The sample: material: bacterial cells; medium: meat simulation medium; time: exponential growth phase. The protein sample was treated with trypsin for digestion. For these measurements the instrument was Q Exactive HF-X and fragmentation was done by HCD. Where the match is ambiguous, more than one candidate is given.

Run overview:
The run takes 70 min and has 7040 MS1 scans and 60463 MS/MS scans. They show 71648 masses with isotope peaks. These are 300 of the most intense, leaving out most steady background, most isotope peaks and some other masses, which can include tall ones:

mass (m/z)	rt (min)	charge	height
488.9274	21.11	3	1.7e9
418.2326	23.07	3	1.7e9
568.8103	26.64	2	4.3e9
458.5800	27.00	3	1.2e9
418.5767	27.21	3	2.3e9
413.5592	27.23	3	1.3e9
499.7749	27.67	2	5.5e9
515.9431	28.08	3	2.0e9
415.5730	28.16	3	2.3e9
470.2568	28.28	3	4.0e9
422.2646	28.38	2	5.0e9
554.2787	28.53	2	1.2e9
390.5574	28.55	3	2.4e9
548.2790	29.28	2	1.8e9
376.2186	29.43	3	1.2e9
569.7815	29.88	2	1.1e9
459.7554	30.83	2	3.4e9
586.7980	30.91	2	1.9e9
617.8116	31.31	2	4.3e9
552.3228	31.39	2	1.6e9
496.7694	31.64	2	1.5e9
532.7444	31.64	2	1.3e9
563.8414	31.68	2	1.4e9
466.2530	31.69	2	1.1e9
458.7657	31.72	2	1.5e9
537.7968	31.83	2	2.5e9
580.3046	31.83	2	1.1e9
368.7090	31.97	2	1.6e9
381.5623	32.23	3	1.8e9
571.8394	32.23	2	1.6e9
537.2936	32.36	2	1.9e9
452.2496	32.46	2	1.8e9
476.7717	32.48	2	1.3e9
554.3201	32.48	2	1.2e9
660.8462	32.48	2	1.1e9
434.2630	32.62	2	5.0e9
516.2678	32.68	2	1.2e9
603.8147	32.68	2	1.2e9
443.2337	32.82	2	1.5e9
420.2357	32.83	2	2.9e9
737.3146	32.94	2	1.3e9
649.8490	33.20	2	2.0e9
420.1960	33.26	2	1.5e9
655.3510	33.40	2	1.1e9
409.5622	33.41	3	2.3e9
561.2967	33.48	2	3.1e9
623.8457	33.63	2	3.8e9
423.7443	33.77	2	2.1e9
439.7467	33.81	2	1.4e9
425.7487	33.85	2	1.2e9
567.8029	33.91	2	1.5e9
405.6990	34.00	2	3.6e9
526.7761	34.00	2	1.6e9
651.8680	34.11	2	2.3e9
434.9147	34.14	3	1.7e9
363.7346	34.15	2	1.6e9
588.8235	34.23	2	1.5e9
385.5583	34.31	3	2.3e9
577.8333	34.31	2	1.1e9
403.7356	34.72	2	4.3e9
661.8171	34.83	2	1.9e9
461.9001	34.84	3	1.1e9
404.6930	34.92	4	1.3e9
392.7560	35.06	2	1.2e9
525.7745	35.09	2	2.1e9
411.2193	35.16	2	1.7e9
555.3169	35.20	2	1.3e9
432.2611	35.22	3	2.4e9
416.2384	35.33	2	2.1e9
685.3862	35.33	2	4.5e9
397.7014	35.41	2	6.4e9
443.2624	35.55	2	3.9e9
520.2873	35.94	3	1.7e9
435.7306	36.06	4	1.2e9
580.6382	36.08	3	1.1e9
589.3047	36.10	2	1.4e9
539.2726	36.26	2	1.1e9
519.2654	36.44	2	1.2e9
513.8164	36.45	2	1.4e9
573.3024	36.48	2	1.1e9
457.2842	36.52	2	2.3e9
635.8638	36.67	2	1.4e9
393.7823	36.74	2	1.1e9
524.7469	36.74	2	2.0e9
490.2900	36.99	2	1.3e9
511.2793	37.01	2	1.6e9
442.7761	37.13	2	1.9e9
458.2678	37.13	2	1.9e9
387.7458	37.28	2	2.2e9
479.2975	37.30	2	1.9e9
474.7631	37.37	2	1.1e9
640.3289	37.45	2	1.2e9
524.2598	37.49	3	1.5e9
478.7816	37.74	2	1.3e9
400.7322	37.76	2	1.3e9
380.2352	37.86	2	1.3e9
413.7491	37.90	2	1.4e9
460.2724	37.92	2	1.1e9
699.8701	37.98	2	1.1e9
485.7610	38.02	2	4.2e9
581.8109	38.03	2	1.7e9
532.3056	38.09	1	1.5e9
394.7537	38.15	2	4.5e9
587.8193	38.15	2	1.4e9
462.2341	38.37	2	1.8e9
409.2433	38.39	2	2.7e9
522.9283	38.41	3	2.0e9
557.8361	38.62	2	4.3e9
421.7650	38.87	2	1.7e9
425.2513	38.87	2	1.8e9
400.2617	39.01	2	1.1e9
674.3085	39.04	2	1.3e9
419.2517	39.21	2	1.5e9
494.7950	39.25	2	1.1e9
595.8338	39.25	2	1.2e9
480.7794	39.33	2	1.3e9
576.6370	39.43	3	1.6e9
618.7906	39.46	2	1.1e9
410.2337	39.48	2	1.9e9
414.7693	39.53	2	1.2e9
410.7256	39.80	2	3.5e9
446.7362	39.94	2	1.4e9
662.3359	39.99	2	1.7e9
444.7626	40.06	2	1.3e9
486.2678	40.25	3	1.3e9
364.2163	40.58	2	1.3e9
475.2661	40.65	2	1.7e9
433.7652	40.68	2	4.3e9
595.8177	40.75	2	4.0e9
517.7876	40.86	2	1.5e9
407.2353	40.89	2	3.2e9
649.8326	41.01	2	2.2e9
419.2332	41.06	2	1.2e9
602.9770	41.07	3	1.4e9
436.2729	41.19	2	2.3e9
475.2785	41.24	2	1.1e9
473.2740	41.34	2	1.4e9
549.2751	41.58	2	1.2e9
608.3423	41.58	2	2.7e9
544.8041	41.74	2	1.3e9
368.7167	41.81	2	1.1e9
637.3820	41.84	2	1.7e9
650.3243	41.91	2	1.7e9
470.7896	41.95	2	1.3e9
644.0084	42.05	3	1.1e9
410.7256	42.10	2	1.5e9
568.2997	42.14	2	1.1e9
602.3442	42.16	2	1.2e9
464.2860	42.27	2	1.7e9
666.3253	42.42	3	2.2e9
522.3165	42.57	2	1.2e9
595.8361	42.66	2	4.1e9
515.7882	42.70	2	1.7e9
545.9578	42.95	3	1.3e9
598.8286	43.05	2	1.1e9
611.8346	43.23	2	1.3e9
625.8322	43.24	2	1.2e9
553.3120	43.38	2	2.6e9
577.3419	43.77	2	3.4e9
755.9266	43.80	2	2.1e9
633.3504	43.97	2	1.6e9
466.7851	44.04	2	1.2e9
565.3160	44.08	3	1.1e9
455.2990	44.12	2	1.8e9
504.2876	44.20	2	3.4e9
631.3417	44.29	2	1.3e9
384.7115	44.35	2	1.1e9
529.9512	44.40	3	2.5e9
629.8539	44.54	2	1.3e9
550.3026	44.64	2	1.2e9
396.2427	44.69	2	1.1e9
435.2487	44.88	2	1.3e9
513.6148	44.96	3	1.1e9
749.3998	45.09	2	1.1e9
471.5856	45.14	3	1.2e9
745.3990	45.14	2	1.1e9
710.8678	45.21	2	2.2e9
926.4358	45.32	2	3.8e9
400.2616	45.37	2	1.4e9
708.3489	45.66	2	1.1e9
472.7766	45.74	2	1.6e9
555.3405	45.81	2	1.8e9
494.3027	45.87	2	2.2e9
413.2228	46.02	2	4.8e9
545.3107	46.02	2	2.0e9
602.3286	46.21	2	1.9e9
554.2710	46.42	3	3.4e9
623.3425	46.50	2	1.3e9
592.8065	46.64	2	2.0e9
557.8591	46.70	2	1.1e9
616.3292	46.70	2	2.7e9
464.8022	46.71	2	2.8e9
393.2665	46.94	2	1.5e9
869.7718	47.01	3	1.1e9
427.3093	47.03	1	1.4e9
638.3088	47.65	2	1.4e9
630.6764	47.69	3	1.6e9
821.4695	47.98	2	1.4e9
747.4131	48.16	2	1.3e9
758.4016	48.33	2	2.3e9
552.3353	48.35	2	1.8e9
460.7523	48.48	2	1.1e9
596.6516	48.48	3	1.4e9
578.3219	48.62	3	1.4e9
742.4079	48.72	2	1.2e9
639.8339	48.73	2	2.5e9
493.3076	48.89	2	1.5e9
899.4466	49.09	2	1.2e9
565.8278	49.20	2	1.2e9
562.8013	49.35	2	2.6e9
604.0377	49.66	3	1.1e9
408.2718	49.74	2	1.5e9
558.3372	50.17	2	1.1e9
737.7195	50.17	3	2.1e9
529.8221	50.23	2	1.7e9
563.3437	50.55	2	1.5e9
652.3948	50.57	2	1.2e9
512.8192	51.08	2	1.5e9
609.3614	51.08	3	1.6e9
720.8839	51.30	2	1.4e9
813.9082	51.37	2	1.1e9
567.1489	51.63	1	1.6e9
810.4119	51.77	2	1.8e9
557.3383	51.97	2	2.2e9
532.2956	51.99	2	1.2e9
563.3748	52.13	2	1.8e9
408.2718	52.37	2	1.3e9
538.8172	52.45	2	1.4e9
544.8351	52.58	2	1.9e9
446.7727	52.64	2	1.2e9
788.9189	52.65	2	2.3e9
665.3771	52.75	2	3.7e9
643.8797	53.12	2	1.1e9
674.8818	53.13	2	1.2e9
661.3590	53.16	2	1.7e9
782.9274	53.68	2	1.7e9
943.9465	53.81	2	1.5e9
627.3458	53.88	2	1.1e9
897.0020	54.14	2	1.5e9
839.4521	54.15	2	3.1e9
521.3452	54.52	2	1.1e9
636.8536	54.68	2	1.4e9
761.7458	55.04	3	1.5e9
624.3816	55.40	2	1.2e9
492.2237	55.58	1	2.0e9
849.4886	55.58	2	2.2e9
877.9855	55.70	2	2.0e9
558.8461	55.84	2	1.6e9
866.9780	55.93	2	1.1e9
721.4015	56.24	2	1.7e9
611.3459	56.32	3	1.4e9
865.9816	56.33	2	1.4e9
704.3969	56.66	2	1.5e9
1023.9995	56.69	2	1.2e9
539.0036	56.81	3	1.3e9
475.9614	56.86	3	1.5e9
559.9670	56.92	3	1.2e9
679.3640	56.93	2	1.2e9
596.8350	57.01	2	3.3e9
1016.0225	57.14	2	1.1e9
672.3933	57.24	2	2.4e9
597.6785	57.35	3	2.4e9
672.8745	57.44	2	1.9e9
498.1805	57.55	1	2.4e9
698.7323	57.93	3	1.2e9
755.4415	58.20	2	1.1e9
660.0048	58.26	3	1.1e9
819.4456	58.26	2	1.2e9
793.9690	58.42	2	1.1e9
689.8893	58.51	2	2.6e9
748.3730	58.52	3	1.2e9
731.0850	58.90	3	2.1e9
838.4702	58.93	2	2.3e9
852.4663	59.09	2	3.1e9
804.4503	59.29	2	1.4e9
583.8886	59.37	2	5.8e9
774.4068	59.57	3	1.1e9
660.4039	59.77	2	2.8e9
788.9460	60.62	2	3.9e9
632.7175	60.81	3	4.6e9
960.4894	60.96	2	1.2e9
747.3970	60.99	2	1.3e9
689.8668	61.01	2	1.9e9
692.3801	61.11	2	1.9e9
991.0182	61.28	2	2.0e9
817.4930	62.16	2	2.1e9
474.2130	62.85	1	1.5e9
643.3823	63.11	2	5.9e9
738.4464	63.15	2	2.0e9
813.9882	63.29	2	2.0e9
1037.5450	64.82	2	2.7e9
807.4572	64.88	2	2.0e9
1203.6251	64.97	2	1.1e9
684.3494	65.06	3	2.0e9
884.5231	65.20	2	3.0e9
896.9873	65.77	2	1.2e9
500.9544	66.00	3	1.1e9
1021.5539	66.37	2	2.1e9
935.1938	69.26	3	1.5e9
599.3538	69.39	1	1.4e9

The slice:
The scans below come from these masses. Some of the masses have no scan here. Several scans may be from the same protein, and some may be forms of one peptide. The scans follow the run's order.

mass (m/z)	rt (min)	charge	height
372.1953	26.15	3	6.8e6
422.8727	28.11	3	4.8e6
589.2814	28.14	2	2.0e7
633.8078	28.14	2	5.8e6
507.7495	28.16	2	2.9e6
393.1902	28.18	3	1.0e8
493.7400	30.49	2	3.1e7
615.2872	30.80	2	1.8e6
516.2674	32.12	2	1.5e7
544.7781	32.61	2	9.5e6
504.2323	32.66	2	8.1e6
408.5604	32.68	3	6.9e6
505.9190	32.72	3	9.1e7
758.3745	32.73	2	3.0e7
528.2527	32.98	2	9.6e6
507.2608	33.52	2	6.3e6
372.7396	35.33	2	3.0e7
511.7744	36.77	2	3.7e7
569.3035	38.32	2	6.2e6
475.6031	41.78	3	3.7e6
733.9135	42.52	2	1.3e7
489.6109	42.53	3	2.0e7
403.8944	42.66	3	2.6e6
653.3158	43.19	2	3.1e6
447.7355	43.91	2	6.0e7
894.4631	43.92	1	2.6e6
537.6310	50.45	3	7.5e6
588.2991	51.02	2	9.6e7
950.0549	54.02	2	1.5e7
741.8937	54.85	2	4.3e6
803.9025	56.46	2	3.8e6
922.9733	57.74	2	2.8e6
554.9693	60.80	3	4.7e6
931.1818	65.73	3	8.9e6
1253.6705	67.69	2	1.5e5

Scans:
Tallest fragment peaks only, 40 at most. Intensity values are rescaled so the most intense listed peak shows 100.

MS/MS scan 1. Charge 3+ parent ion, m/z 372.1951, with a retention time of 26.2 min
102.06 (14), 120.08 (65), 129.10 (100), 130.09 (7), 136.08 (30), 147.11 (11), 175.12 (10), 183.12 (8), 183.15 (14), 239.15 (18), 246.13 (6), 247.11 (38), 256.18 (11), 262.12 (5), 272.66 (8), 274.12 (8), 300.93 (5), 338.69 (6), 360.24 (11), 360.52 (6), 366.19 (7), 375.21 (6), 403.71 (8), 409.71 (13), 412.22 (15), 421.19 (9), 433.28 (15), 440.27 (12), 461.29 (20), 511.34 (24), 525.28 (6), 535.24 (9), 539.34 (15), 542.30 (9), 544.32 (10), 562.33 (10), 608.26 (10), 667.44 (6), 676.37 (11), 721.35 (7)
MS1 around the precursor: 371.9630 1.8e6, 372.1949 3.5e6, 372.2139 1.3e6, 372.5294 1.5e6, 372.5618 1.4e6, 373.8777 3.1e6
Peak assignments: [(147.11, "y1 +K"), (433.28, "y4 +GTK"), (562.33, "y5 +E"), (676.37, "y6 +N"), (338.69, "y6^2+"), (412.22, "y7^2+ +F"), (129.10, "y1-H2O"), (130.09, "y1-NH3"), (544.32, "y5-H2O"), (272.66, "y5-H2O^2+"), (403.71, "y7-NH3^2+"), (274.12, "b2-H2O"), (421.19, "b3-H2O"), (535.24, "b4-H2O"), (366.19, "parent-H2O^3+"), (102.06, "imm(E)"), (120.08, "imm(F)"), (136.08, "imm(Y)")]
Call: QYFNEGTKK (secure, 99%)
From: ABC transporter ATP-binding protein (oppF, A0A1D2KE04)

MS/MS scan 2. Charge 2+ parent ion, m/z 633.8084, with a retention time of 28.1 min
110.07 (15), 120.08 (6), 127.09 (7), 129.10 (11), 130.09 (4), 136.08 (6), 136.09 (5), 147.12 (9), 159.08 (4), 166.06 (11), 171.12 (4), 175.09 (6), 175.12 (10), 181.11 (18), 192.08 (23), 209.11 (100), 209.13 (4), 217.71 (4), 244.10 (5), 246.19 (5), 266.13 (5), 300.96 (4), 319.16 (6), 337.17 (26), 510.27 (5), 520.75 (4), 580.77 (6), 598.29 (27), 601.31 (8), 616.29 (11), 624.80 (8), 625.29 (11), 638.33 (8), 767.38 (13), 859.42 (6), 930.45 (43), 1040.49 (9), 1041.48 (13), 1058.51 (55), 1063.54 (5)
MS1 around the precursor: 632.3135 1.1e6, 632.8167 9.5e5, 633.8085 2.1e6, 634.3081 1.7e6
Peak assignments: [(175.12, "y1 +R"), (510.27, "y4 +TSF"), (638.33, "y5 +Q"), (767.38, "y6 +E"), (930.45, "y7 +Y"), (1058.51, "y8 +Q"), (598.29, "y9^2+ +H"), (209.11, "b2 +AH"), (337.17, "b3 +Q"), (1040.49, "y8-H2O"), (1041.48, "y8-NH3"), (520.75, "y8-H2O^2+"), (319.16, "b3-H2O"), (181.11, "a2"), (624.80, "parent-H2O^2+"), (625.29, "parent-NH3^2+"), (266.13, "int HQ"), (110.07, "imm(H)"), (120.08, "imm(F)"), (136.08, "imm(Y)")]
Call: AHQYEQTSFR (secure, 99%)
From: ATP-dependent helicase/nuclease subunit A (addA, A0A291KE63)

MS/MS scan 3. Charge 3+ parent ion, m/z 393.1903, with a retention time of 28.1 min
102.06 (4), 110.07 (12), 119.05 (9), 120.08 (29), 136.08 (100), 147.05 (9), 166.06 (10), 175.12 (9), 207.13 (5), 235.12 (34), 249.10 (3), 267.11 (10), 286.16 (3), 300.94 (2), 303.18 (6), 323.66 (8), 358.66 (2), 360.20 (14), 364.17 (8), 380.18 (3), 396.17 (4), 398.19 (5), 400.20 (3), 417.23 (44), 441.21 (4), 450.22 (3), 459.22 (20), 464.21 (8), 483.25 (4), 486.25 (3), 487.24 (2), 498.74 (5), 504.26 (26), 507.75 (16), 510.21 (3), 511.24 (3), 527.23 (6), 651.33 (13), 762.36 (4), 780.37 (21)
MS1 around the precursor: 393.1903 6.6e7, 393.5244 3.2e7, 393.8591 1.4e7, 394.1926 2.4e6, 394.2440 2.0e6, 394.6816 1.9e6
Peak assignments: [(175.12, "y1 +R"), (303.18, "y2 +Q"), (360.20, "y3 +G"), (417.23, "y4 +G"), (504.26, "y5 +S"), (651.33, "y6 +F"), (780.37, "y7 +E"), (459.22, "y8^2+ +H"), (507.75, "y9^2+ +P"), (398.19, "b3 +YPH"), (527.23, "b4 +E"), (286.16, "y2-NH3"), (400.20, "y4-NH3"), (486.25, "y5-H2O"), (762.36, "y7-H2O"), (450.22, "y8-H2O^2+"), (498.74, "y9-H2O^2+"), (380.18, "b3-H2O"), (207.13, "int PH-CO"), (235.12, "int PH"), (249.10, "int HE-H2O"), (267.11, "int HE"), (364.17, "int PHE"), (511.24, "int PHEF"), (102.06, "imm(E)"), (110.07, "imm(H)"), (120.08, "imm(F)"), (136.08, "imm(Y)")]
Call: YPHEFSGGQR (secure, 99%)
From: ABC transporter ATP-binding protein (oppF, A0A1D2KE04)

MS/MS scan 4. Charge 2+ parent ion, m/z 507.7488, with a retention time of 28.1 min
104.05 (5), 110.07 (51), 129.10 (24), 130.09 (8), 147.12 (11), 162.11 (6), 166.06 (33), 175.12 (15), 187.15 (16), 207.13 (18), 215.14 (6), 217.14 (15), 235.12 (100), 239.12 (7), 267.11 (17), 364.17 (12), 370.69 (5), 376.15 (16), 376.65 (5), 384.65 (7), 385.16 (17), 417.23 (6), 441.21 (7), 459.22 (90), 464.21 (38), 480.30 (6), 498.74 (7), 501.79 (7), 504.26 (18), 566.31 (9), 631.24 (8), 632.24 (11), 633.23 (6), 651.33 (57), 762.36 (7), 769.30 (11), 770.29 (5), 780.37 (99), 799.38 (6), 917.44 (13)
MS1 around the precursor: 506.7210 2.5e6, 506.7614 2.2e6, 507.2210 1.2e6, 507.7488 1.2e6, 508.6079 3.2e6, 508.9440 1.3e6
Relative to scan 3, this peptide measures about 163.07 Da lighter. The two peak together, so the shorter may have broken off the longer in the ion source. Shared peaks include scan 3's y1, y4, y5, y6, y7 and y8^2+. Moved by the same mass: that scan's b3 to 235.12 (b2 here), b4 to 364.17 (b3 here).
Peak assignments: [(175.12, "y1 +R"), (417.23, "y4 +GGQ"), (504.26, "y5 +S"), (651.33, "y6 +F"), (780.37, "y7 +E"), (917.44, "y8 +H"), (459.22, "y8^2+"), (235.12, "b2 +PH"), (364.17, "b3 +E"), (762.36, "y7-H2O"), (207.13, "a2"), (498.74, "parent-H2O^2+"), (239.12, "int HE-CO"), (267.11, "int HE"), (110.07, "imm(H)")]
Call: PHEFSGGQR (secure, 99%)
From: ABC transporter ATP-binding protein (oppF, A0A1D2KE04)

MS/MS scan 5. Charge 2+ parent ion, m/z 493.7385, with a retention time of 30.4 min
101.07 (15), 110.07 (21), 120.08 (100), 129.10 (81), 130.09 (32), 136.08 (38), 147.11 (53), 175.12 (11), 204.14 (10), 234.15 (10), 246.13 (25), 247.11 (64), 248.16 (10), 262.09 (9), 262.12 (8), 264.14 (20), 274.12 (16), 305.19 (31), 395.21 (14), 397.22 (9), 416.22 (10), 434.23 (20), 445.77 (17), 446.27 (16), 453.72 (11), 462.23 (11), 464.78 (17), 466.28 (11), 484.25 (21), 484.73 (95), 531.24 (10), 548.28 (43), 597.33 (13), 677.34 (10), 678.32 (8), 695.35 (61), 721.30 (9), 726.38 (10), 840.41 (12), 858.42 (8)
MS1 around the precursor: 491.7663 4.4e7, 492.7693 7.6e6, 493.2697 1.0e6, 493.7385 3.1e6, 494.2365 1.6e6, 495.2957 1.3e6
Relative to scan 1, the neutral mass is about 128.10 Da lighter. Recurring here: that scan's y1. Shifted by that mass: scan 1's y4 to 305.19 (y3 here), y5 to 434.23 (y4 here), y6 to 548.28 (y5 here).
Peak assignments: [(147.11, "y1 +K"), (248.16, "y2 +T"), (305.19, "y3 +G"), (434.23, "y4 +E"), (548.28, "y5 +N"), (695.35, "y6 +F"), (858.42, "y7 +Y"), (129.10, "y1-H2O"), (130.09, "y1-NH3"), (416.22, "y4-H2O"), (531.24, "y5-NH3"), (677.34, "y6-H2O"), (678.32, "y6-NH3"), (274.12, "b2-H2O"), (721.30, "b6-H2O"), (101.07, "a1"), (264.14, "a2"), (484.73, "parent-H2O^2+"), (262.12, "int FN"), (120.08, "imm(F)"), (136.08, "imm(Y)")]
Call: QYFNEGTK (secure, 99%)
From: ABC transporter ATP-binding protein (oppF, A0A1D2KE04)

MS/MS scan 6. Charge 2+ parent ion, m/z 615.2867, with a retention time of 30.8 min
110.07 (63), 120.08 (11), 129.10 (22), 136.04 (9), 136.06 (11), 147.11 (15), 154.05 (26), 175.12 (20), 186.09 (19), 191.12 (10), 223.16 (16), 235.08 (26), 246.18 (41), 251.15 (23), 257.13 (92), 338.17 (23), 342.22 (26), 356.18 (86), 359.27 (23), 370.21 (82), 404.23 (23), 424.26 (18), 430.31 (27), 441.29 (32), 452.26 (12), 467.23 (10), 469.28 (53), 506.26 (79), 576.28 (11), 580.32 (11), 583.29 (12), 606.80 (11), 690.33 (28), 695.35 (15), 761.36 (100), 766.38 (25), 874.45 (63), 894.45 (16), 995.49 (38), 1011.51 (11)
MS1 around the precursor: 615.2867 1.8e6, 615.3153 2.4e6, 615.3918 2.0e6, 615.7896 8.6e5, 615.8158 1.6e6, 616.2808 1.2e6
Peak assignments: [(175.12, "y1 +R"), (467.23, "y3 +YE"), (580.32, "y4 +I"), (695.35, "y5 +D"), (766.38, "y6 +A"), (894.45, "y7 +Q"), (995.49, "y8 +T"), (235.08, "b2 +SM[+15.9949]"), (583.29, "parent-CH4SO^2+")]
Call: SM[+15.9949]TQADIYER (probable, 90%)
From: ATP-dependent helicase/nuclease subunit A (addA, A0A291KE63)
Apparently also in the isolation window: AFHLANGDTQR, charge 2, m/z 615.31; its peaks: b3 356.18, y3 404.23, y5 576.28, y6 690.33, y7 761.36, y8 874.45, y9 1011.51

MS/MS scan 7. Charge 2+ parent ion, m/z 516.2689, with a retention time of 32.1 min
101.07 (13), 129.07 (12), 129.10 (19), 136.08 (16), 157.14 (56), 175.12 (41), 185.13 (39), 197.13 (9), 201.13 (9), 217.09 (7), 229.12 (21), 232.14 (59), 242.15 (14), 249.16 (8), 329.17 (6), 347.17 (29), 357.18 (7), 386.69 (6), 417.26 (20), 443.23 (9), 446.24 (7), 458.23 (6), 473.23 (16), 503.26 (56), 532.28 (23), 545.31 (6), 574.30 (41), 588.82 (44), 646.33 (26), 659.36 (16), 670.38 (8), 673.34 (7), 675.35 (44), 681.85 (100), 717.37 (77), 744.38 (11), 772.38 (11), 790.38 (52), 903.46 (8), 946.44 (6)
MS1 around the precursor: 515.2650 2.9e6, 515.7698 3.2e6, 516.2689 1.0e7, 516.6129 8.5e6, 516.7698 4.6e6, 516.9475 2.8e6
Peak assignments: [(175.12, "y1 +R"), (232.14, "y2 +G"), (347.17, "y3 +D"), (446.24, "y4 +V"), (503.26, "y5 +G"), (574.30, "y6 +A"), (675.35, "y7 +T"), (790.38, "y8 +D"), (903.46, "y9 +L"), (129.07, "b2 +GA"), (242.15, "b3 +L"), (357.18, "b4 +D"), (458.23, "b5 +T"), (329.17, "y7-H2O^2+"), (772.38, "y8-H2O"), (386.69, "y8-H2O^2+"), (443.23, "y9-H2O^2+"), (101.07, "a2"), (157.14, "int AL-CO"), (185.13, "int AL"), (201.13, "int LD-CO"), (217.09, "int DT"), (229.12, "int LD")]
Call: GALDTAGVDGR (secure, 99%)
From: Small ribosomal subunit protein uS12 (rpsL, A0A1D2LJ93)

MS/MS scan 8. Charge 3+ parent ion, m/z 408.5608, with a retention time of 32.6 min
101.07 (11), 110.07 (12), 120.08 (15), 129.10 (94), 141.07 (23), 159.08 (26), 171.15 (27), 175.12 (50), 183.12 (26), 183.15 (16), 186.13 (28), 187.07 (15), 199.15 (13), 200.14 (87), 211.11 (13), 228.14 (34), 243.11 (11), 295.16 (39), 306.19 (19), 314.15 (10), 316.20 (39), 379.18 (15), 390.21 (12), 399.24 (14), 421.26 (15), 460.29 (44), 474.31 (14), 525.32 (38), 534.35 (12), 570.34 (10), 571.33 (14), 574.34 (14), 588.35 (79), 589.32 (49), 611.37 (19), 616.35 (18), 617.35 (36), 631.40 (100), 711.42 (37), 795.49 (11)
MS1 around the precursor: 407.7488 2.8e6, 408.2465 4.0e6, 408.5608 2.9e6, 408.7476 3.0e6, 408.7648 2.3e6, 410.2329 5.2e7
Peak assignments: [(175.12, "y1 +R"), (474.31, "y4 +IVS"), (611.37, "y5 +H"), (306.19, "y5^2+"), (795.49, "y7 +AI"), (187.07, "b2 +GE"), (159.08, "a2"), (101.07, "imm(Q)"), (110.07, "imm(H)")]
Call: GENQAIHIVSR (probable, 90%)
From: Pseudouridine synthase (yjbO, A0A2X0QQA0)

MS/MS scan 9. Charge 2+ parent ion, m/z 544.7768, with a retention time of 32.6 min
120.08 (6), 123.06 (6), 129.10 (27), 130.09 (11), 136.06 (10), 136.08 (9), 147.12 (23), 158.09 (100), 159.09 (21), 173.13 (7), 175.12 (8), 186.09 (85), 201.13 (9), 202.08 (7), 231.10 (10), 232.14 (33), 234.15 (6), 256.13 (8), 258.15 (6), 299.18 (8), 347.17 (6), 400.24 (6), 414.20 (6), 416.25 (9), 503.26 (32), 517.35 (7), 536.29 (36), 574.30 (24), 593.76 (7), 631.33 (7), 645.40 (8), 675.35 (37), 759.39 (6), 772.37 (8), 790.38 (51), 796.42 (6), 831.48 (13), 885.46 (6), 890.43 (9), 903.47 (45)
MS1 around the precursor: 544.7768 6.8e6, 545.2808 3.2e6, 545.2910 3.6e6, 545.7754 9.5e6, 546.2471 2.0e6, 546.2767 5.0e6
Compared with scan 7, this peptide measures about 57.02 Da heavier. Shared peaks include scan 7's y1, y2, y3, y5, y6, y7, y8 and y9. Moved by the same mass: that scan's b2 to 186.09, b3 to 299.18, b4 to 414.20.
Peak assignments: [(175.12, "y1 +R"), (232.14, "y2 +G"), (347.17, "y3 +D"), (503.26, "y5 +GV"), (574.30, "y6 +A"), (675.35, "y7 +T"), (790.38, "y8 +D"), (903.47, "y9 +L"), (186.09, "b2 +[+57.0215]-GA"), (299.18, "b3 +L"), (414.20, "b4 +D"), (772.37, "y8-H2O"), (885.46, "y9-H2O"), (158.09, "a2")]
Call: [+57.0215]-GALDTAGVDGR (favoured, 70%)
From: Small ribosomal subunit protein uS12 (rpsL, A0A1D2LJ93), if the peptide is right

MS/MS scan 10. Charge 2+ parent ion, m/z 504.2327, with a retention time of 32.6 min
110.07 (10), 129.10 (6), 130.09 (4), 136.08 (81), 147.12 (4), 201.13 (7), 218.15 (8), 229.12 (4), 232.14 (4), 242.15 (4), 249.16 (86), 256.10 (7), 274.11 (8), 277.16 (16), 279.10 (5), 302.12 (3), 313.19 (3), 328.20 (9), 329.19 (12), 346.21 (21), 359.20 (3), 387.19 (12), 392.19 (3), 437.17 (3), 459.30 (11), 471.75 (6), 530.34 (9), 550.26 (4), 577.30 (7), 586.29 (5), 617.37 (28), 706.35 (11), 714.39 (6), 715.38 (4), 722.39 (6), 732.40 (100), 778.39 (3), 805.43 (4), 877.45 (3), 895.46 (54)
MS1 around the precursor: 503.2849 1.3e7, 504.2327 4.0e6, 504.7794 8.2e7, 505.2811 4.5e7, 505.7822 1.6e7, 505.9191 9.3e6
Peak assignments: [(577.30, "y5"), (706.35, "y6 +E"), (302.12, "b2 +DW"), (387.19, "y3-H2O")]
Call: DWEATTER (probable, 90%)
From: Aldo/keto reductase (CNY62_11920, A0A1D2KZR4)

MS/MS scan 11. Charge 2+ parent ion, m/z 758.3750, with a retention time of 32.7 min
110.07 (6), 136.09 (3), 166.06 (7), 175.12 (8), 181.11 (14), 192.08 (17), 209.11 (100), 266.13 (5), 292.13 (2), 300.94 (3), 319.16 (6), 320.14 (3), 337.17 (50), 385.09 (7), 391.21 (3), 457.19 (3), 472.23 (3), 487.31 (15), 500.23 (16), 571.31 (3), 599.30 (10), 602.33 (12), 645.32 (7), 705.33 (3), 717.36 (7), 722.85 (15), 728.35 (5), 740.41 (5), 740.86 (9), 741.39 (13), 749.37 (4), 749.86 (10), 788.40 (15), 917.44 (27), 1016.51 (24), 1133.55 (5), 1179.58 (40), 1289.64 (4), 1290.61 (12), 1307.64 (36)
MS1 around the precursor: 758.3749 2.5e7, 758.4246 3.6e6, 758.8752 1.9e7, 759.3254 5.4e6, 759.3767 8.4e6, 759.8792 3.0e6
Peak assignments: [(175.12, "y1 +R"), (487.31, "y4 +AQL"), (602.33, "y5 +D"), (717.36, "y6 +D"), (788.40, "y7 +A"), (917.44, "y8 +E"), (1016.51, "y9 +V"), (1179.58, "y10 +Y"), (1307.64, "y11 +Q"), (722.85, "y12^2+ +H"), (209.11, "b2 +AH"), (337.17, "b3 +Q"), (500.23, "b4 +Y"), (599.30, "b5 +V"), (728.35, "b6 +E"), (1289.64, "y11-H2O"), (1290.61, "y11-NH3"), (645.32, "y11-H2O^2+"), (319.16, "b3-H2O"), (320.14, "b3-NH3"), (181.11, "a2"), (472.23, "a4"), (571.31, "a5"), (749.37, "parent-H2O^2+"), (749.86, "parent-NH3^2+"), (266.13, "int HQ"), (292.13, "int QY"), (391.21, "int QYV"), (110.07, "imm(H)")]
Call: AHQYVEADDAQLR (secure, 99%)
From: ABC transporter ATP-binding protein (oppF, A0A1D2KE04)

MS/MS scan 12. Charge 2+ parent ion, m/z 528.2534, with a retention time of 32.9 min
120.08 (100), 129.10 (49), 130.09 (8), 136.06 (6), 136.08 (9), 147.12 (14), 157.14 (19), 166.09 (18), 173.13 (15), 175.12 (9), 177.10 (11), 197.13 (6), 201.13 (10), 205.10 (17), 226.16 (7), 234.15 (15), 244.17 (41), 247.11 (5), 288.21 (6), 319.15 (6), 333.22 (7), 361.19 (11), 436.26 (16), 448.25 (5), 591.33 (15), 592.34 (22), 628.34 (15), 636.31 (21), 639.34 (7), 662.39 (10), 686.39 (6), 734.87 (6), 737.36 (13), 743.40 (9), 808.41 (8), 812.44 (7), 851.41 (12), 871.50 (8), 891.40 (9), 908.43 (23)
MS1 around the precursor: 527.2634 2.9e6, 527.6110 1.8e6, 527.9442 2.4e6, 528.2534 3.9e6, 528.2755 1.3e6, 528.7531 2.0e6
Peak assignments: [(147.12, "y1 +K"), (234.15, "y2 +S"), (333.22, "y3 +V"), (448.25, "y4 +D"), (636.31, "y6 +GM"), (737.36, "y7 +T"), (851.41, "y8 +N"), (908.43, "y9 +G"), (205.10, "b2 +FG"), (319.15, "b3 +N"), (129.10, "y1-H2O"), (130.09, "y1-NH3"), (891.40, "y9-NH3"), (177.10, "a2"), (120.08, "imm(F)")]
Call: FGNTGMDVSK (secure, 99%)
From: Aldo/keto reductase (CNY62_11920, A0A1D2KZR4)

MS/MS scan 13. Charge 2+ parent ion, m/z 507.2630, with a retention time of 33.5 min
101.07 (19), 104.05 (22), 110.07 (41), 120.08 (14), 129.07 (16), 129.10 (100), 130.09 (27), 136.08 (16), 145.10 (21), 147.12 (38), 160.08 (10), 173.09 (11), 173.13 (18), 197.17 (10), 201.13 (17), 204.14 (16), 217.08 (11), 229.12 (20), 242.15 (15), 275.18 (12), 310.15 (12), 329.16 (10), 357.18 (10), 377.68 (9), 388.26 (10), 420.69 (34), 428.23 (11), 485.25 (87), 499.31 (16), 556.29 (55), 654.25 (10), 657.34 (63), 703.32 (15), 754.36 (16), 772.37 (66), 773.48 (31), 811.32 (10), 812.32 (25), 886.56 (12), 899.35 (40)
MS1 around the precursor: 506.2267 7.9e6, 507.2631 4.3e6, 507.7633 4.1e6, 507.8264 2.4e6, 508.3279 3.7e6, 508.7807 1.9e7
Relative to scan 7, this peptide measures about 18.01 Da lighter. The peaks in common include scan 7's b2, b3 and b4. Moved by the same mass: scan 7's y3 to 329.16, y4 to 428.23, y5 to 485.25, y6 to 556.29, y7 to 657.34.
Peak assignments: [(329.16, "y3 +D[-18.0106]GR"), (428.23, "y4 +V"), (485.25, "y5 +G"), (556.29, "y6 +A"), (657.34, "y7 +T"), (772.37, "y8 +D"), (129.07, "b2 +GA"), (242.15, "b3 +L"), (357.18, "b4 +D"), (754.36, "y8-H2O"), (377.68, "y8-H2O^2+"), (101.07, "a2")]
Call: GALDTAGVD[-18.0106]GR (probable, 85%)
From: Small ribosomal subunit protein uS12 (rpsL, A0A1D2LJ93)

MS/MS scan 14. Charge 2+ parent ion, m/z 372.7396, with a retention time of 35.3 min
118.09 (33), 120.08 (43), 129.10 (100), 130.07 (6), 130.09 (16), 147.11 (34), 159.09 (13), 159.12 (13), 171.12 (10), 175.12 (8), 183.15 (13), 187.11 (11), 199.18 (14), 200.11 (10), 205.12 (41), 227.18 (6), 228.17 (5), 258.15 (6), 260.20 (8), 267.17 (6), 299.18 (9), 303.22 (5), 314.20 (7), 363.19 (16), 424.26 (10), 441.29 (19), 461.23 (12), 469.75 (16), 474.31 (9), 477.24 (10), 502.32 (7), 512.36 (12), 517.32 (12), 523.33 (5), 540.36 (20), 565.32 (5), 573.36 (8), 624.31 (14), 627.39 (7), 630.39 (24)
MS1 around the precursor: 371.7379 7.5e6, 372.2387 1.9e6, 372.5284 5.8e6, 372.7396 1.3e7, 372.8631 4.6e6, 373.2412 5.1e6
Peak assignments: [(118.09, "y1 +V"), (205.12, "y2 +S"), (441.29, "b4"), (540.36, "b5 +V"), (627.39, "b6 +S"), (314.20, "b6^2+"), (187.11, "y2-H2O"), (424.26, "b4-NH3"), (523.33, "b5-NH3"), (512.36, "a5"), (299.18, "int AQV")]
Call: KIAQVSV (probable, 90%)
From: ABC transporter ATP-binding protein (oppF, A0A1D2KE04)

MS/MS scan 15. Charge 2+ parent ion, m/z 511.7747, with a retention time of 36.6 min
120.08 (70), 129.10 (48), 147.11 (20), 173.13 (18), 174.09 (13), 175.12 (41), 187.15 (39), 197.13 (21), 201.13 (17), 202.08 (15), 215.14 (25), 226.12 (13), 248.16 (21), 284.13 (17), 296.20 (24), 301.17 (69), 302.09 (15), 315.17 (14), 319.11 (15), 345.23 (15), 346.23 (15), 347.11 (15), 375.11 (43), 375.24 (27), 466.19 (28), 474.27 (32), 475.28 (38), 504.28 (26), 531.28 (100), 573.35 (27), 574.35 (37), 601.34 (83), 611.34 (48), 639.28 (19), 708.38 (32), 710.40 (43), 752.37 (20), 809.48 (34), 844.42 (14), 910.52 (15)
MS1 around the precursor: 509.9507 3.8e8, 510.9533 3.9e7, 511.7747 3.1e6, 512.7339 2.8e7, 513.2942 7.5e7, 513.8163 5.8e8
Peak assignments: [(147.11, "y1 +K"), (708.38, "y7"), (202.08, "b2 +NS"), (315.17, "b3 +L"), (201.13, "y2-NH3"), (174.09, "a2"), (120.08, "imm(F)")]
Call: NSLGTAFNAK (probable, 90%)
From: DNA-binding protein (CNY62_12500, A0A291KJJ5)

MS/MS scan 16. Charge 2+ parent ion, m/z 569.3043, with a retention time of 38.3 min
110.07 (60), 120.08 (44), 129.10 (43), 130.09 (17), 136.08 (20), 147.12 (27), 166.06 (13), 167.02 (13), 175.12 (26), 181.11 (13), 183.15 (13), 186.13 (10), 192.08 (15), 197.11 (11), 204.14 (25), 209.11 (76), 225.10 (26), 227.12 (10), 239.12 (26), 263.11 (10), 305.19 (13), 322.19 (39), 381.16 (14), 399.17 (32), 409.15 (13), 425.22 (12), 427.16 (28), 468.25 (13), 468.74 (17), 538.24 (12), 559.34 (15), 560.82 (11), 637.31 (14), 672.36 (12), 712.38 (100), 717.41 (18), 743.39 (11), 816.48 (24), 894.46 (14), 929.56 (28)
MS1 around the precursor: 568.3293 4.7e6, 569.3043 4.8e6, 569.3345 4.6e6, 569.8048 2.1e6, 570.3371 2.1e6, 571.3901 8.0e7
Peak assignments: [(175.12, "y1 +R"), (322.19, "y2 +F"), (894.46, "y7"), (227.12, "b2-NH3"), (120.08, "imm(F)")]
Call: SREQMLAFR (probable, 90%)
From: ABC transporter ATP-binding protein (oppF, A0A1D2KE04)

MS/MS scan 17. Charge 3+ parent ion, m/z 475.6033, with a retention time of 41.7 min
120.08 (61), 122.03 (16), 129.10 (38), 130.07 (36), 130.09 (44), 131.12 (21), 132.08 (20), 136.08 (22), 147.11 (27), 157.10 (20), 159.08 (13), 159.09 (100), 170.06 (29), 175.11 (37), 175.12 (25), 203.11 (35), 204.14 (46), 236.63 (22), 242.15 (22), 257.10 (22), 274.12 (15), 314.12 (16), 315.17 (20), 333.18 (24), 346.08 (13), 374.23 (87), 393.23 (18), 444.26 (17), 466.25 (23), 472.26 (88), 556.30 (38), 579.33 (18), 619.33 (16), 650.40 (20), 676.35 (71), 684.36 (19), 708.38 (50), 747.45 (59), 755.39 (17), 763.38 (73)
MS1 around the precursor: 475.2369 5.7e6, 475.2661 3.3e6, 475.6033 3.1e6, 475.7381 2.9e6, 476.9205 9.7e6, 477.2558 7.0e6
Peak assignments: [(175.12, "y1 +R"), (393.23, "y3 +AF"), (556.30, "y4 +Y"), (684.36, "y5 +Q"), (755.39, "y6 +A"), (120.08, "imm(F)"), (136.08, "imm(Y)")]
Call: TKQPTIAQYAFR as its M+1 isotope (probable, 90%)
From: ATP-dependent helicase/nuclease subunit A (addA, A0A291KE63)

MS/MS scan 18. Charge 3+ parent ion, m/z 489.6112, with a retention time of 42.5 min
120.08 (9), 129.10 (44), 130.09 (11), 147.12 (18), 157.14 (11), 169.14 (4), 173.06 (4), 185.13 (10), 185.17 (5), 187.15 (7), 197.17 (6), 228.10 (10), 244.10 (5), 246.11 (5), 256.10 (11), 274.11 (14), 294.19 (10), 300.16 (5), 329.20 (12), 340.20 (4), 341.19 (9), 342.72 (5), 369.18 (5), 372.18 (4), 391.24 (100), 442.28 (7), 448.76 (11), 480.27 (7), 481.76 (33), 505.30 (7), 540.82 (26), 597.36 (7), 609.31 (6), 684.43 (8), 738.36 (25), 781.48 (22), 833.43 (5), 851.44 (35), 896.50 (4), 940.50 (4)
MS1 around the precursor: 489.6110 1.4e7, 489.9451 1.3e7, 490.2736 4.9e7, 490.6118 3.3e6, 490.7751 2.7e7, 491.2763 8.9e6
Peak assignments: [(329.20, "y3 +PGR"), (442.28, "y4 +L"), (684.43, "y7 +GGK"), (342.72, "y7^2+"), (781.48, "y8 +P"), (391.24, "y8^2+"), (896.50, "y9 +D"), (448.76, "y9^2+"), (505.30, "y10^2+ +I"), (540.82, "y11^2+ +A"), (597.36, "y12^2+ +I"), (173.06, "b2 +DG"), (274.11, "b3 +T"), (256.10, "b3-H2O"), (369.18, "b4-H2O"), (246.11, "a3"), (157.14, "int IA-CO"), (185.13, "int IA"), (300.16, "int AID"), (340.20, "int PGGK")]
Call: DGTIAIDPGGKLPGR (secure, 99%)
From: DNA-binding protein (CNY62_12500, A0A291KJJ5)

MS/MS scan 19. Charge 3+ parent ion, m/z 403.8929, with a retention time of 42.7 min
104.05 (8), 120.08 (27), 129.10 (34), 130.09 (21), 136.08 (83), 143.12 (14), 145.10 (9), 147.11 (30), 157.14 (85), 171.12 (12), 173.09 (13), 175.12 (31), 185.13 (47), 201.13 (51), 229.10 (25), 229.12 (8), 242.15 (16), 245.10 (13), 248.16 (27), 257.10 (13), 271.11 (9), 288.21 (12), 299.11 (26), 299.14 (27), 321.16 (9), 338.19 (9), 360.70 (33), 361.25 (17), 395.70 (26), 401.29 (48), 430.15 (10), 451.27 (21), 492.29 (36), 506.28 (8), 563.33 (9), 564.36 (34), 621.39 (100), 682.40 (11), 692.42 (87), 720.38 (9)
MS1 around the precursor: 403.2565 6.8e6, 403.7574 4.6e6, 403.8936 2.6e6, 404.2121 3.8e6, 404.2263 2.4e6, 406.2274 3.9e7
Peak assignments: [(147.11, "y1 +K"), (682.40, "y6"), (130.09, "y1-NH3"), (201.13, "a2")]
Call: DIVAEGIDIHK (uncertain, 60%)
From: ABC transporter ATP-binding protein (oppF, A0A1D2KE04), if the peptide is right

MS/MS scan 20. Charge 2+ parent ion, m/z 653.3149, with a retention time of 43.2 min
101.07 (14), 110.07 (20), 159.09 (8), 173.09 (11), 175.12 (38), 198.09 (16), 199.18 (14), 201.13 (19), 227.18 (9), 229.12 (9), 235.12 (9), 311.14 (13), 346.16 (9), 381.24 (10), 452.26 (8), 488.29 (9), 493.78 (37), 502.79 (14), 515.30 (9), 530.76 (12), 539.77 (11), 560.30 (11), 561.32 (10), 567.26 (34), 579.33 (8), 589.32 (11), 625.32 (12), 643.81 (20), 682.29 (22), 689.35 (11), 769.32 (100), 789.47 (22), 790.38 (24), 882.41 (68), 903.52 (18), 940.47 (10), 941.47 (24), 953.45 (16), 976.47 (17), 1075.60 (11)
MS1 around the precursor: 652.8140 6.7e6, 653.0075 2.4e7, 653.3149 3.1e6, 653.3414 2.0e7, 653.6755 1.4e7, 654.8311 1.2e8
Peak assignments: [(175.12, "y1 +R"), (560.30, "y4 +AQW"), (689.35, "y5 +E"), (790.38, "y6 +T"), (976.47, "y7 +W"), (311.14, "b3-H2O"), (173.09, "a2"), (643.81, "parent-H2O^2+"), (101.07, "imm(Q)"), (159.09, "imm(W)")]
Call: EAQWTEAQWR as its M+1 isotope (secure, 99%)
From: ATP-dependent helicase/nuclease subunit A (addA, A0A291KE63)

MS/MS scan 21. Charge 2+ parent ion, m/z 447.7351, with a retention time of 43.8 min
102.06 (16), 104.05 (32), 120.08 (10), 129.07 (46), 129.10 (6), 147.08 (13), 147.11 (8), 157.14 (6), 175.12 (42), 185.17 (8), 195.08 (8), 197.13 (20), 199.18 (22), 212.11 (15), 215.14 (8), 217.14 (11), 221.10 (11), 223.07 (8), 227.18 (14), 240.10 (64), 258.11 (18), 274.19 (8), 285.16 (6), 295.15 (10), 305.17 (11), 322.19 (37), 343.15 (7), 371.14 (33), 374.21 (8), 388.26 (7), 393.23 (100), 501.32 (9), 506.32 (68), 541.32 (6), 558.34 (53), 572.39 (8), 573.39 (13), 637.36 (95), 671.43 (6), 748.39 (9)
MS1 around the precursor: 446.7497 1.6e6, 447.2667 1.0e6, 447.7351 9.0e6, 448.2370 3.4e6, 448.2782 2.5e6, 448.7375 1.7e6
Peak assignments: [(175.12, "y1 +R"), (322.19, "y2 +F"), (393.23, "y3 +A"), (506.32, "y4 +L"), (637.36, "y5 +M"), (258.11, "b2 +EQ"), (305.17, "y2-NH3"), (748.39, "y6-NH3"), (240.10, "b2-H2O"), (371.14, "b3-H2O"), (102.06, "a1"), (104.05, "imm(M)"), (120.08, "imm(F)")]
Call: EQMLAFR (secure, 99%)
From: ABC transporter ATP-binding protein (oppF, A0A1D2KE04)

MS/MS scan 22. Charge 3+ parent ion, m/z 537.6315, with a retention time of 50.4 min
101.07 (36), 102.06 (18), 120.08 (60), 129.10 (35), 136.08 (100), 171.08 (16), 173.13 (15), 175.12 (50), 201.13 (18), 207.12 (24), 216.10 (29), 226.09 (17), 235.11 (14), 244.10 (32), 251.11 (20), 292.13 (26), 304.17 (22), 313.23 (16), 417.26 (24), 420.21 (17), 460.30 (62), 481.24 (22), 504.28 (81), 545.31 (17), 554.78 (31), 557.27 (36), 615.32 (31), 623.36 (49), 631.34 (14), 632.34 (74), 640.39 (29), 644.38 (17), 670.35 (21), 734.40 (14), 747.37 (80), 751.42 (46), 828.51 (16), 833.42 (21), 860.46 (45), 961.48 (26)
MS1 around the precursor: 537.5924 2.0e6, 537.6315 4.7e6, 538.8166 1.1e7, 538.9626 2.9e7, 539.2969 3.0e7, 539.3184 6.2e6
Peak assignments: [(175.12, "y1 +R"), (304.17, "y2 +E"), (504.28, "y4 +SL"), (632.34, "y5 +Q"), (747.37, "y6 +D"), (860.46, "y7 +L"), (313.23, "b3 +KAL"), (460.30, "b4 +F"), (623.36, "b5 +Y"), (751.42, "b6 +Q"), (615.32, "y5-NH3"), (734.40, "b6-NH3"), (173.13, "int SL-CO"), (201.13, "int SL"), (216.10, "int QS"), (292.13, "int YQ"), (101.07, "imm(Q)"), (102.06, "imm(E)"), (120.08, "imm(F)"), (136.08, "imm(Y)")]
Call: KALFYQLDQSLER (secure, 99%)
From: Aldo/keto reductase (CNY62_11920, A0A1D2KZR4)
Apparently also in the isolation window: NETSAFGAYLHMGGR, charge 3, m/z 537.59; its peaks: b2 244.10, y4 420.21, y5 557.27, y6 670.35, y7 833.42, y9 961.48

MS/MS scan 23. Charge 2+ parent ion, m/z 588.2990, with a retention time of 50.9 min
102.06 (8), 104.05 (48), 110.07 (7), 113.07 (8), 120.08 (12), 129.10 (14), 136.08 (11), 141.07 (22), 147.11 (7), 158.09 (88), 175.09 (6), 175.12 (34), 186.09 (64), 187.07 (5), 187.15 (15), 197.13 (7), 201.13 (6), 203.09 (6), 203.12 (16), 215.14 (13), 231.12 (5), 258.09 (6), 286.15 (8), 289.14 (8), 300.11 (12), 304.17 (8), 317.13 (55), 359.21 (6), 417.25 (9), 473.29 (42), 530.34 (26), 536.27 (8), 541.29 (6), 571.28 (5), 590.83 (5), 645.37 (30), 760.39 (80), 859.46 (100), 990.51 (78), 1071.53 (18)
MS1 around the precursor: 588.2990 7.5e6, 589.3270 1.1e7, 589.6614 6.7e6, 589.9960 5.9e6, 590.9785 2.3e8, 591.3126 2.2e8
Peak assignments: [(175.12, "y1 +R"), (304.17, "y2 +E"), (417.25, "y3 +L"), (530.34, "y4 +L"), (645.37, "y5 +D"), (760.39, "y6 +D"), (859.46, "y7 +V"), (990.51, "y8 +M"), (186.09, "b2 +NA"), (317.13, "b3 +M"), (286.15, "y2-H2O"), (300.11, "b3-NH3"), (158.09, "a2"), (289.14, "a3"), (175.09, "int AM-CO"), (203.09, "int AM"), (203.12, "int MV-CO"), (231.12, "int MV"), (102.06, "imm(E)"), (104.05, "imm(M)")]
Call: NAMVDDLLER (secure, 99%)
From: ABC transporter ATP-binding protein (oppF, A0A1D2KE04)

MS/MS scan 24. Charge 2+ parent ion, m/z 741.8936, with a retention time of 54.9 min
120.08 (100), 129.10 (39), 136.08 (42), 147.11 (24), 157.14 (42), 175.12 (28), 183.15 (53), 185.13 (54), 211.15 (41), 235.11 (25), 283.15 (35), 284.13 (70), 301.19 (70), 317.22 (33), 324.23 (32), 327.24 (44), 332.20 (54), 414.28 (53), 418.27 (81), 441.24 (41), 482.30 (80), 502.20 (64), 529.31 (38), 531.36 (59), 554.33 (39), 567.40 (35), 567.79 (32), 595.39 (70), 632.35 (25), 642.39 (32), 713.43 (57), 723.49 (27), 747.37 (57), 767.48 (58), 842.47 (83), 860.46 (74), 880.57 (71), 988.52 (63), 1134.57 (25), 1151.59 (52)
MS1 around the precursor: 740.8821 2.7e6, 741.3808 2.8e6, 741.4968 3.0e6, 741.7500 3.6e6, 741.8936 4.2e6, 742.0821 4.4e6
Against scan 22, the neutral mass is about 128.10 Da lighter. Recurring here: scan 22's y1, y5, y6 and y7. Moved by the same mass: that scan's b3 to 185.13 (b2 here), b4 to 332.20 (b3 here).
Peak assignments: [(175.12, "y1 +R"), (632.35, "y5"), (747.37, "y6 +D"), (860.46, "y7 +L"), (988.52, "y8 +Q"), (1151.59, "y9 +Y"), (185.13, "b2 +AL"), (332.20, "b3 +F"), (1134.57, "y9-NH3"), (567.79, "y9-NH3^2+"), (157.14, "a2"), (120.08, "imm(F)"), (136.08, "imm(Y)")]
Call: ALFYQLDQSLER (secure, 99%)
From: Aldo/keto reductase (CNY62_11920, A0A1D2KZR4)

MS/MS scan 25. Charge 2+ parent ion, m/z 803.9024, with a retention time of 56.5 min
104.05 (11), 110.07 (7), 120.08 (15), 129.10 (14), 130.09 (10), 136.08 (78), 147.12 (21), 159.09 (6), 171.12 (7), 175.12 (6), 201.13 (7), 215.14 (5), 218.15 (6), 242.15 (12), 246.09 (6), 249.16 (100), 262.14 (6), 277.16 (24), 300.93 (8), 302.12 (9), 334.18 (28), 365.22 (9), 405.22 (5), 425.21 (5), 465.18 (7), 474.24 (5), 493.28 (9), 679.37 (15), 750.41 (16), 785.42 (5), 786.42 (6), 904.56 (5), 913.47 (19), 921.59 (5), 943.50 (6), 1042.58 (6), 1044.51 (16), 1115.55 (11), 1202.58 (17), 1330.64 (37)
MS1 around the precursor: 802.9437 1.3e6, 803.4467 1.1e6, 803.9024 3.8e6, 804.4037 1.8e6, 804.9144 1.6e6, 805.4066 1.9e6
Peak assignments: [(147.12, "y1 +K"), (218.15, "y2 +A"), (365.22, "y3 +F"), (493.28, "y4 +Q"), (679.37, "y5 +W"), (750.41, "y6 +A"), (913.47, "y7 +Y"), (1044.51, "y8 +M"), (1115.55, "y9 +A"), (1202.58, "y10 +S"), (1330.64, "y12 +GA"), (277.16, "b2 +YI"), (334.18, "b3 +G"), (405.22, "b4 +A"), (129.10, "y1-H2O"), (130.09, "y1-NH3"), (201.13, "y2-NH3"), (474.24, "b5-H2O"), (249.16, "a2"), (171.12, "int IG"), (242.15, "int IGA"), (104.05, "imm(M)"), (120.08, "imm(F)"), (136.08, "imm(Y)"), (159.09, "imm(W)")]
Call: YIGASAMYAWQFAK (secure, 99%)
From: Aldo/keto reductase (CNY62_11920, A0A1D2KZR4)

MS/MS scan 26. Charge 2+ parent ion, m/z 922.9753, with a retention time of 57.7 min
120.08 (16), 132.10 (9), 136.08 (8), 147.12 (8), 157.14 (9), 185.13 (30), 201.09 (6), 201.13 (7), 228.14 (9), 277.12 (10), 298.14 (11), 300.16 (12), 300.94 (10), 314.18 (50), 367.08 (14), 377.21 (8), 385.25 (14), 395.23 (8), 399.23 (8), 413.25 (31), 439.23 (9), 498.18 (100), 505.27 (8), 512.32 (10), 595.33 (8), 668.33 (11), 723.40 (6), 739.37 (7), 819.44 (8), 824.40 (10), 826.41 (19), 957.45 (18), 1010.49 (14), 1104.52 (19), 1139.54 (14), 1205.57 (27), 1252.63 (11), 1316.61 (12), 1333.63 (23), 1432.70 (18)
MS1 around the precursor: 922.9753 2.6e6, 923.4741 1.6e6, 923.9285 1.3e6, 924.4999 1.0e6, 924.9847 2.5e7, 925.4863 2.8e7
Peak assignments: [(147.12, "y1 +K"), (377.21, "y3 +TE"), (505.27, "y4 +Q"), (668.33, "y5 +Y"), (739.37, "y6 +A"), (826.41, "y7 +S"), (957.45, "y8 +M"), (1104.52, "y9 +F"), (1205.57, "y10 +T"), (1333.63, "y11 +Q"), (1432.70, "y12 +V"), (185.13, "b2 +LA"), (314.18, "b3 +E"), (413.25, "b4 +V"), (512.32, "b5 +V"), (1316.61, "y11-NH3"), (395.23, "b4-H2O"), (157.14, "a2"), (385.25, "a4"), (201.09, "int AE"), (228.14, "int VQ"), (300.16, "int AEV"), (399.23, "int AEVV"), (120.08, "imm(F)"), (136.08, "imm(Y)")]
Call: LAEVVQTFMSAYQTEK (secure, 99%)
From: ATP-dependent helicase/nuclease subunit A (addA, A0A291KE63)

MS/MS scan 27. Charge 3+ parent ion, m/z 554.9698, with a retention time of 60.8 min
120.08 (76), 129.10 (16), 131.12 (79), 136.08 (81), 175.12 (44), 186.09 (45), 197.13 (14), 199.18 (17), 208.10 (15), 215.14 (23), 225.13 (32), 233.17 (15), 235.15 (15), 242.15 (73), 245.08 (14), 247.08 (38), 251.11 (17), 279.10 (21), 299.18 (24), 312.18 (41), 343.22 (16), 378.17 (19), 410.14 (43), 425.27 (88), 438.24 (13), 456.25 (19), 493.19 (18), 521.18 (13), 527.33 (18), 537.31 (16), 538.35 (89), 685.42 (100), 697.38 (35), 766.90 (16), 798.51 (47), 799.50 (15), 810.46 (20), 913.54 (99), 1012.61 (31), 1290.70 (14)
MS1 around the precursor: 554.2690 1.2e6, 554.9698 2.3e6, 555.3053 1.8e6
Peak assignments: [(175.12, "y1 +R"), (312.18, "y2 +H"), (425.27, "y3 +I"), (538.35, "y4 +I"), (685.42, "y5 +F"), (343.22, "y5^2+"), (798.51, "y6 +L"), (913.54, "y7 +D"), (1012.61, "y8 +V"), (1290.70, "y10 +DY"), (242.15, "b2 +LQ"), (766.90, "y12-NH3^2+"), (225.13, "b2-NH3"), (247.08, "int MD"), (251.11, "int DY-CO"), (279.10, "int DY"), (378.17, "int DYV"), (410.14, "int MDY"), (120.08, "imm(F)"), (136.08, "imm(Y)")]
Call: LQMDYVDLFIIHR (secure, 99%)
From: Aldo/keto reductase (CNY62_11920, A0A1D2KZR4)

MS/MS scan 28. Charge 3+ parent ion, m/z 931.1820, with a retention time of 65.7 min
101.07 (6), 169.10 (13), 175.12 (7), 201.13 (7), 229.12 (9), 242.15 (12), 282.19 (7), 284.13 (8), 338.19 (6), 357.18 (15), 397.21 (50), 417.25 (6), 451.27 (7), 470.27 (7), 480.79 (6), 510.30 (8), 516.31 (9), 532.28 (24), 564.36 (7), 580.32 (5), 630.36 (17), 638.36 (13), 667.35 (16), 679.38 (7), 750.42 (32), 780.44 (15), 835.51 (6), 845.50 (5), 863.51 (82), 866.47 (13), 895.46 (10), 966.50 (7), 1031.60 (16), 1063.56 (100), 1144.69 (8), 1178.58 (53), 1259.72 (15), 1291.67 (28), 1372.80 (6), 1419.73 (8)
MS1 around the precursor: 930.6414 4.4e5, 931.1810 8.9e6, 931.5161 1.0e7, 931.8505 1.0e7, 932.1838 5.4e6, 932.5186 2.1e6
Peak assignments: [(175.12, "y1 +R"), (417.25, "y3 +LE"), (580.32, "y4 +Y"), (667.35, "y5 +S"), (780.44, "y6 +I"), (895.46, "y7 +D"), (966.50, "y8 +A"), (1063.56, "y9 +P"), (532.28, "y9^2+"), (1178.58, "y10 +D"), (1291.67, "y11 +L"), (1419.73, "y12 +Q"), (201.13, "b2 +IS"), (338.19, "b3 +H"), (451.27, "b4 +L"), (564.36, "b5 +L"), (679.38, "b6 +D"), (750.42, "b7 +A"), (863.51, "b8 +L"), (480.79, "b9^2+ +P"), (1031.60, "b10 +A"), (516.31, "b10^2+"), (1144.69, "b11 +I"), (1259.72, "b12 +D"), (630.36, "b12^2+"), (1372.80, "b13 +L"), (845.50, "b8-H2O"), (835.51, "a8"), (169.10, "int PA"), (229.12, "int LD"), (242.15, "int LQ"), (282.19, "int ALP"), (284.13, "int DPA"), (357.18, "int DLQ"), (397.21, "int DALP"), (470.27, "int IDLQ"), (510.30, "int PAIDL"), (638.36, "int PAIDLQ"), (101.07, "imm(Q)")]
Call: ISHLLDALPAIDLQLDPADISYLER (secure, 99%)
From: Aldo/keto reductase (CNY62_11920, A0A1D2KZR4)

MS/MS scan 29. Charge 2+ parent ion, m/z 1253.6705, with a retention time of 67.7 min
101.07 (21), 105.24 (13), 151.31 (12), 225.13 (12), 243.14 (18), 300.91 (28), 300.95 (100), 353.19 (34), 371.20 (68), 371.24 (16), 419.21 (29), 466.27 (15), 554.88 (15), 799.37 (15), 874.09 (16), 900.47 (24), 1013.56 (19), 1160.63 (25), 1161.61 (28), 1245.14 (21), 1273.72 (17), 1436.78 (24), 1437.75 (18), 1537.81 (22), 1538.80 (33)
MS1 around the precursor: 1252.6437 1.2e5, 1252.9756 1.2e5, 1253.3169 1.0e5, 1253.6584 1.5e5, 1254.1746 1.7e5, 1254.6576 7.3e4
Peak assignments: [(900.47, "y8"), (1013.56, "y9 +I"), (1160.63, "y10 +F"), (1273.72, "y11 +L"), (1436.78, "y12 +Y"), (1537.81, "y13 +T"), (243.14, "b2 +EL"), (371.20, "b3 +Q"), (225.13, "b2-H2O"), (353.19, "b3-H2O"), (466.27, "b4-H2O"), (1245.14, "parent-NH3^2+"), (101.07, "imm(Q)")]
Call: ELQLEENLTYLFIAHDLSMVK (probable, 90%)
From: ABC transporter ATP-binding protein (oppF, A0A1D2KE04)

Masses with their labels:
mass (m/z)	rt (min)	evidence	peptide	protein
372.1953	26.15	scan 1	QYFNEGTKK	oppF
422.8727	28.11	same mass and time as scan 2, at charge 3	AHQYEQTSFR	addA
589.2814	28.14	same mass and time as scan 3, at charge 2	YPHEFSGGQR	oppF
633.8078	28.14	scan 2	AHQYEQTSFR	addA
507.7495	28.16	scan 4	PHEFSGGQR	oppF
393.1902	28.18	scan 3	YPHEFSGGQR	oppF
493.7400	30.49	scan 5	QYFNEGTK	oppF
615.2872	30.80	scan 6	SM[+15.9949]TQADIYER	addA
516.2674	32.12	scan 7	GALDTAGVDGR	rpsL
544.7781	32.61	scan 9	[+57.0215]-GALDTAGVDGR (uncertain)	rpsL, if the peptide is right
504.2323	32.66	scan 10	DWEATTER	Aldo/keto reductase (A0A1D2KZR4)
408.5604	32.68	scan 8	GENQAIHIVSR	yjbO
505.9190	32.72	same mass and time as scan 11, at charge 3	AHQYVEADDAQLR	oppF
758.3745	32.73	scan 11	AHQYVEADDAQLR	oppF
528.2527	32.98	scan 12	FGNTGMDVSK	Aldo/keto reductase (A0A1D2KZR4)
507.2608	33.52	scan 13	GALDTAGVD[-18.0106]GR	rpsL
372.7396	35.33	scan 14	KIAQVSV	oppF
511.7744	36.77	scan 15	NSLGTAFNAK	DNA-binding protein (A0A291KJJ5)
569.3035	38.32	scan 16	SREQMLAFR	oppF
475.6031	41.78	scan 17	TKQPTIAQYAFR as its M+1 isotope	addA
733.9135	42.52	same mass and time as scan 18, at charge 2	DGTIAIDPGGKLPGR	DNA-binding protein (A0A291KJJ5)
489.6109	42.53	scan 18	DGTIAIDPGGKLPGR	DNA-binding protein (A0A291KJJ5)
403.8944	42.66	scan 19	DIVAEGIDIHK (uncertain)	oppF, if the peptide is right
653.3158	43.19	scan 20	EAQWTEAQWR as its M+1 isotope	addA
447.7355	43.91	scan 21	EQMLAFR	oppF
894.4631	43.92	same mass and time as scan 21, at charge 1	EQMLAFR	oppF
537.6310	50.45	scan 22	KALFYQLDQSLER	Aldo/keto reductase (A0A1D2KZR4)
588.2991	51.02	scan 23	NAMVDDLLER	oppF
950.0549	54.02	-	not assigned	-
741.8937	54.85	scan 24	ALFYQLDQSLER	Aldo/keto reductase (A0A1D2KZR4)
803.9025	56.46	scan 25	YIGASAMYAWQFAK	Aldo/keto reductase (A0A1D2KZR4)
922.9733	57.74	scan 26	LAEVVQTFMSAYQTEK	addA
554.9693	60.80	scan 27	LQMDYVDLFIIHR	Aldo/keto reductase (A0A1D2KZR4)
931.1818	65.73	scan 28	ISHLLDALPAIDLQLDPADISYLER	Aldo/keto reductase (A0A1D2KZR4)
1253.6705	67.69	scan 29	ELQLEENLTYLFIAHDLSMVK	oppF

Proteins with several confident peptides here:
- Scans 1, 3, 4, 5, 11, 14, 16, 21, 23 and 29: 10 peptides of ABC transporter ATP-binding protein (oppF, A0A1D2KE04). These scans cover residues 16-24, 82-90, 131-140, 151-160, 199-219, 278-290 and 316-322 of its 322 residues. Scan 19 may belong here too.
- Scans 2, 6, 17, 20 and 26: 5 peptides of ATP-dependent helicase/nuclease subunit A (addA, A0A291KE63). These scans cover residues 23-32, 364-379, 615-624, 768-777 and 862-873 of its 1243 residues.
- Scans 10, 12, 22, 24, 25, 27 and 28: 7 peptides of Aldo/keto reductase (CNY62_11920, A0A1D2KZR4). These scans cover residues 6-15, 105-130, 155-168, 224-231 and 291-315 of its 326 residues.
- Scans 15 and 18: 2 peptides of DNA-binding protein (CNY62_12500, A0A291KJJ5). These scans cover residues 31-45 and 63-72 of its 94 residues.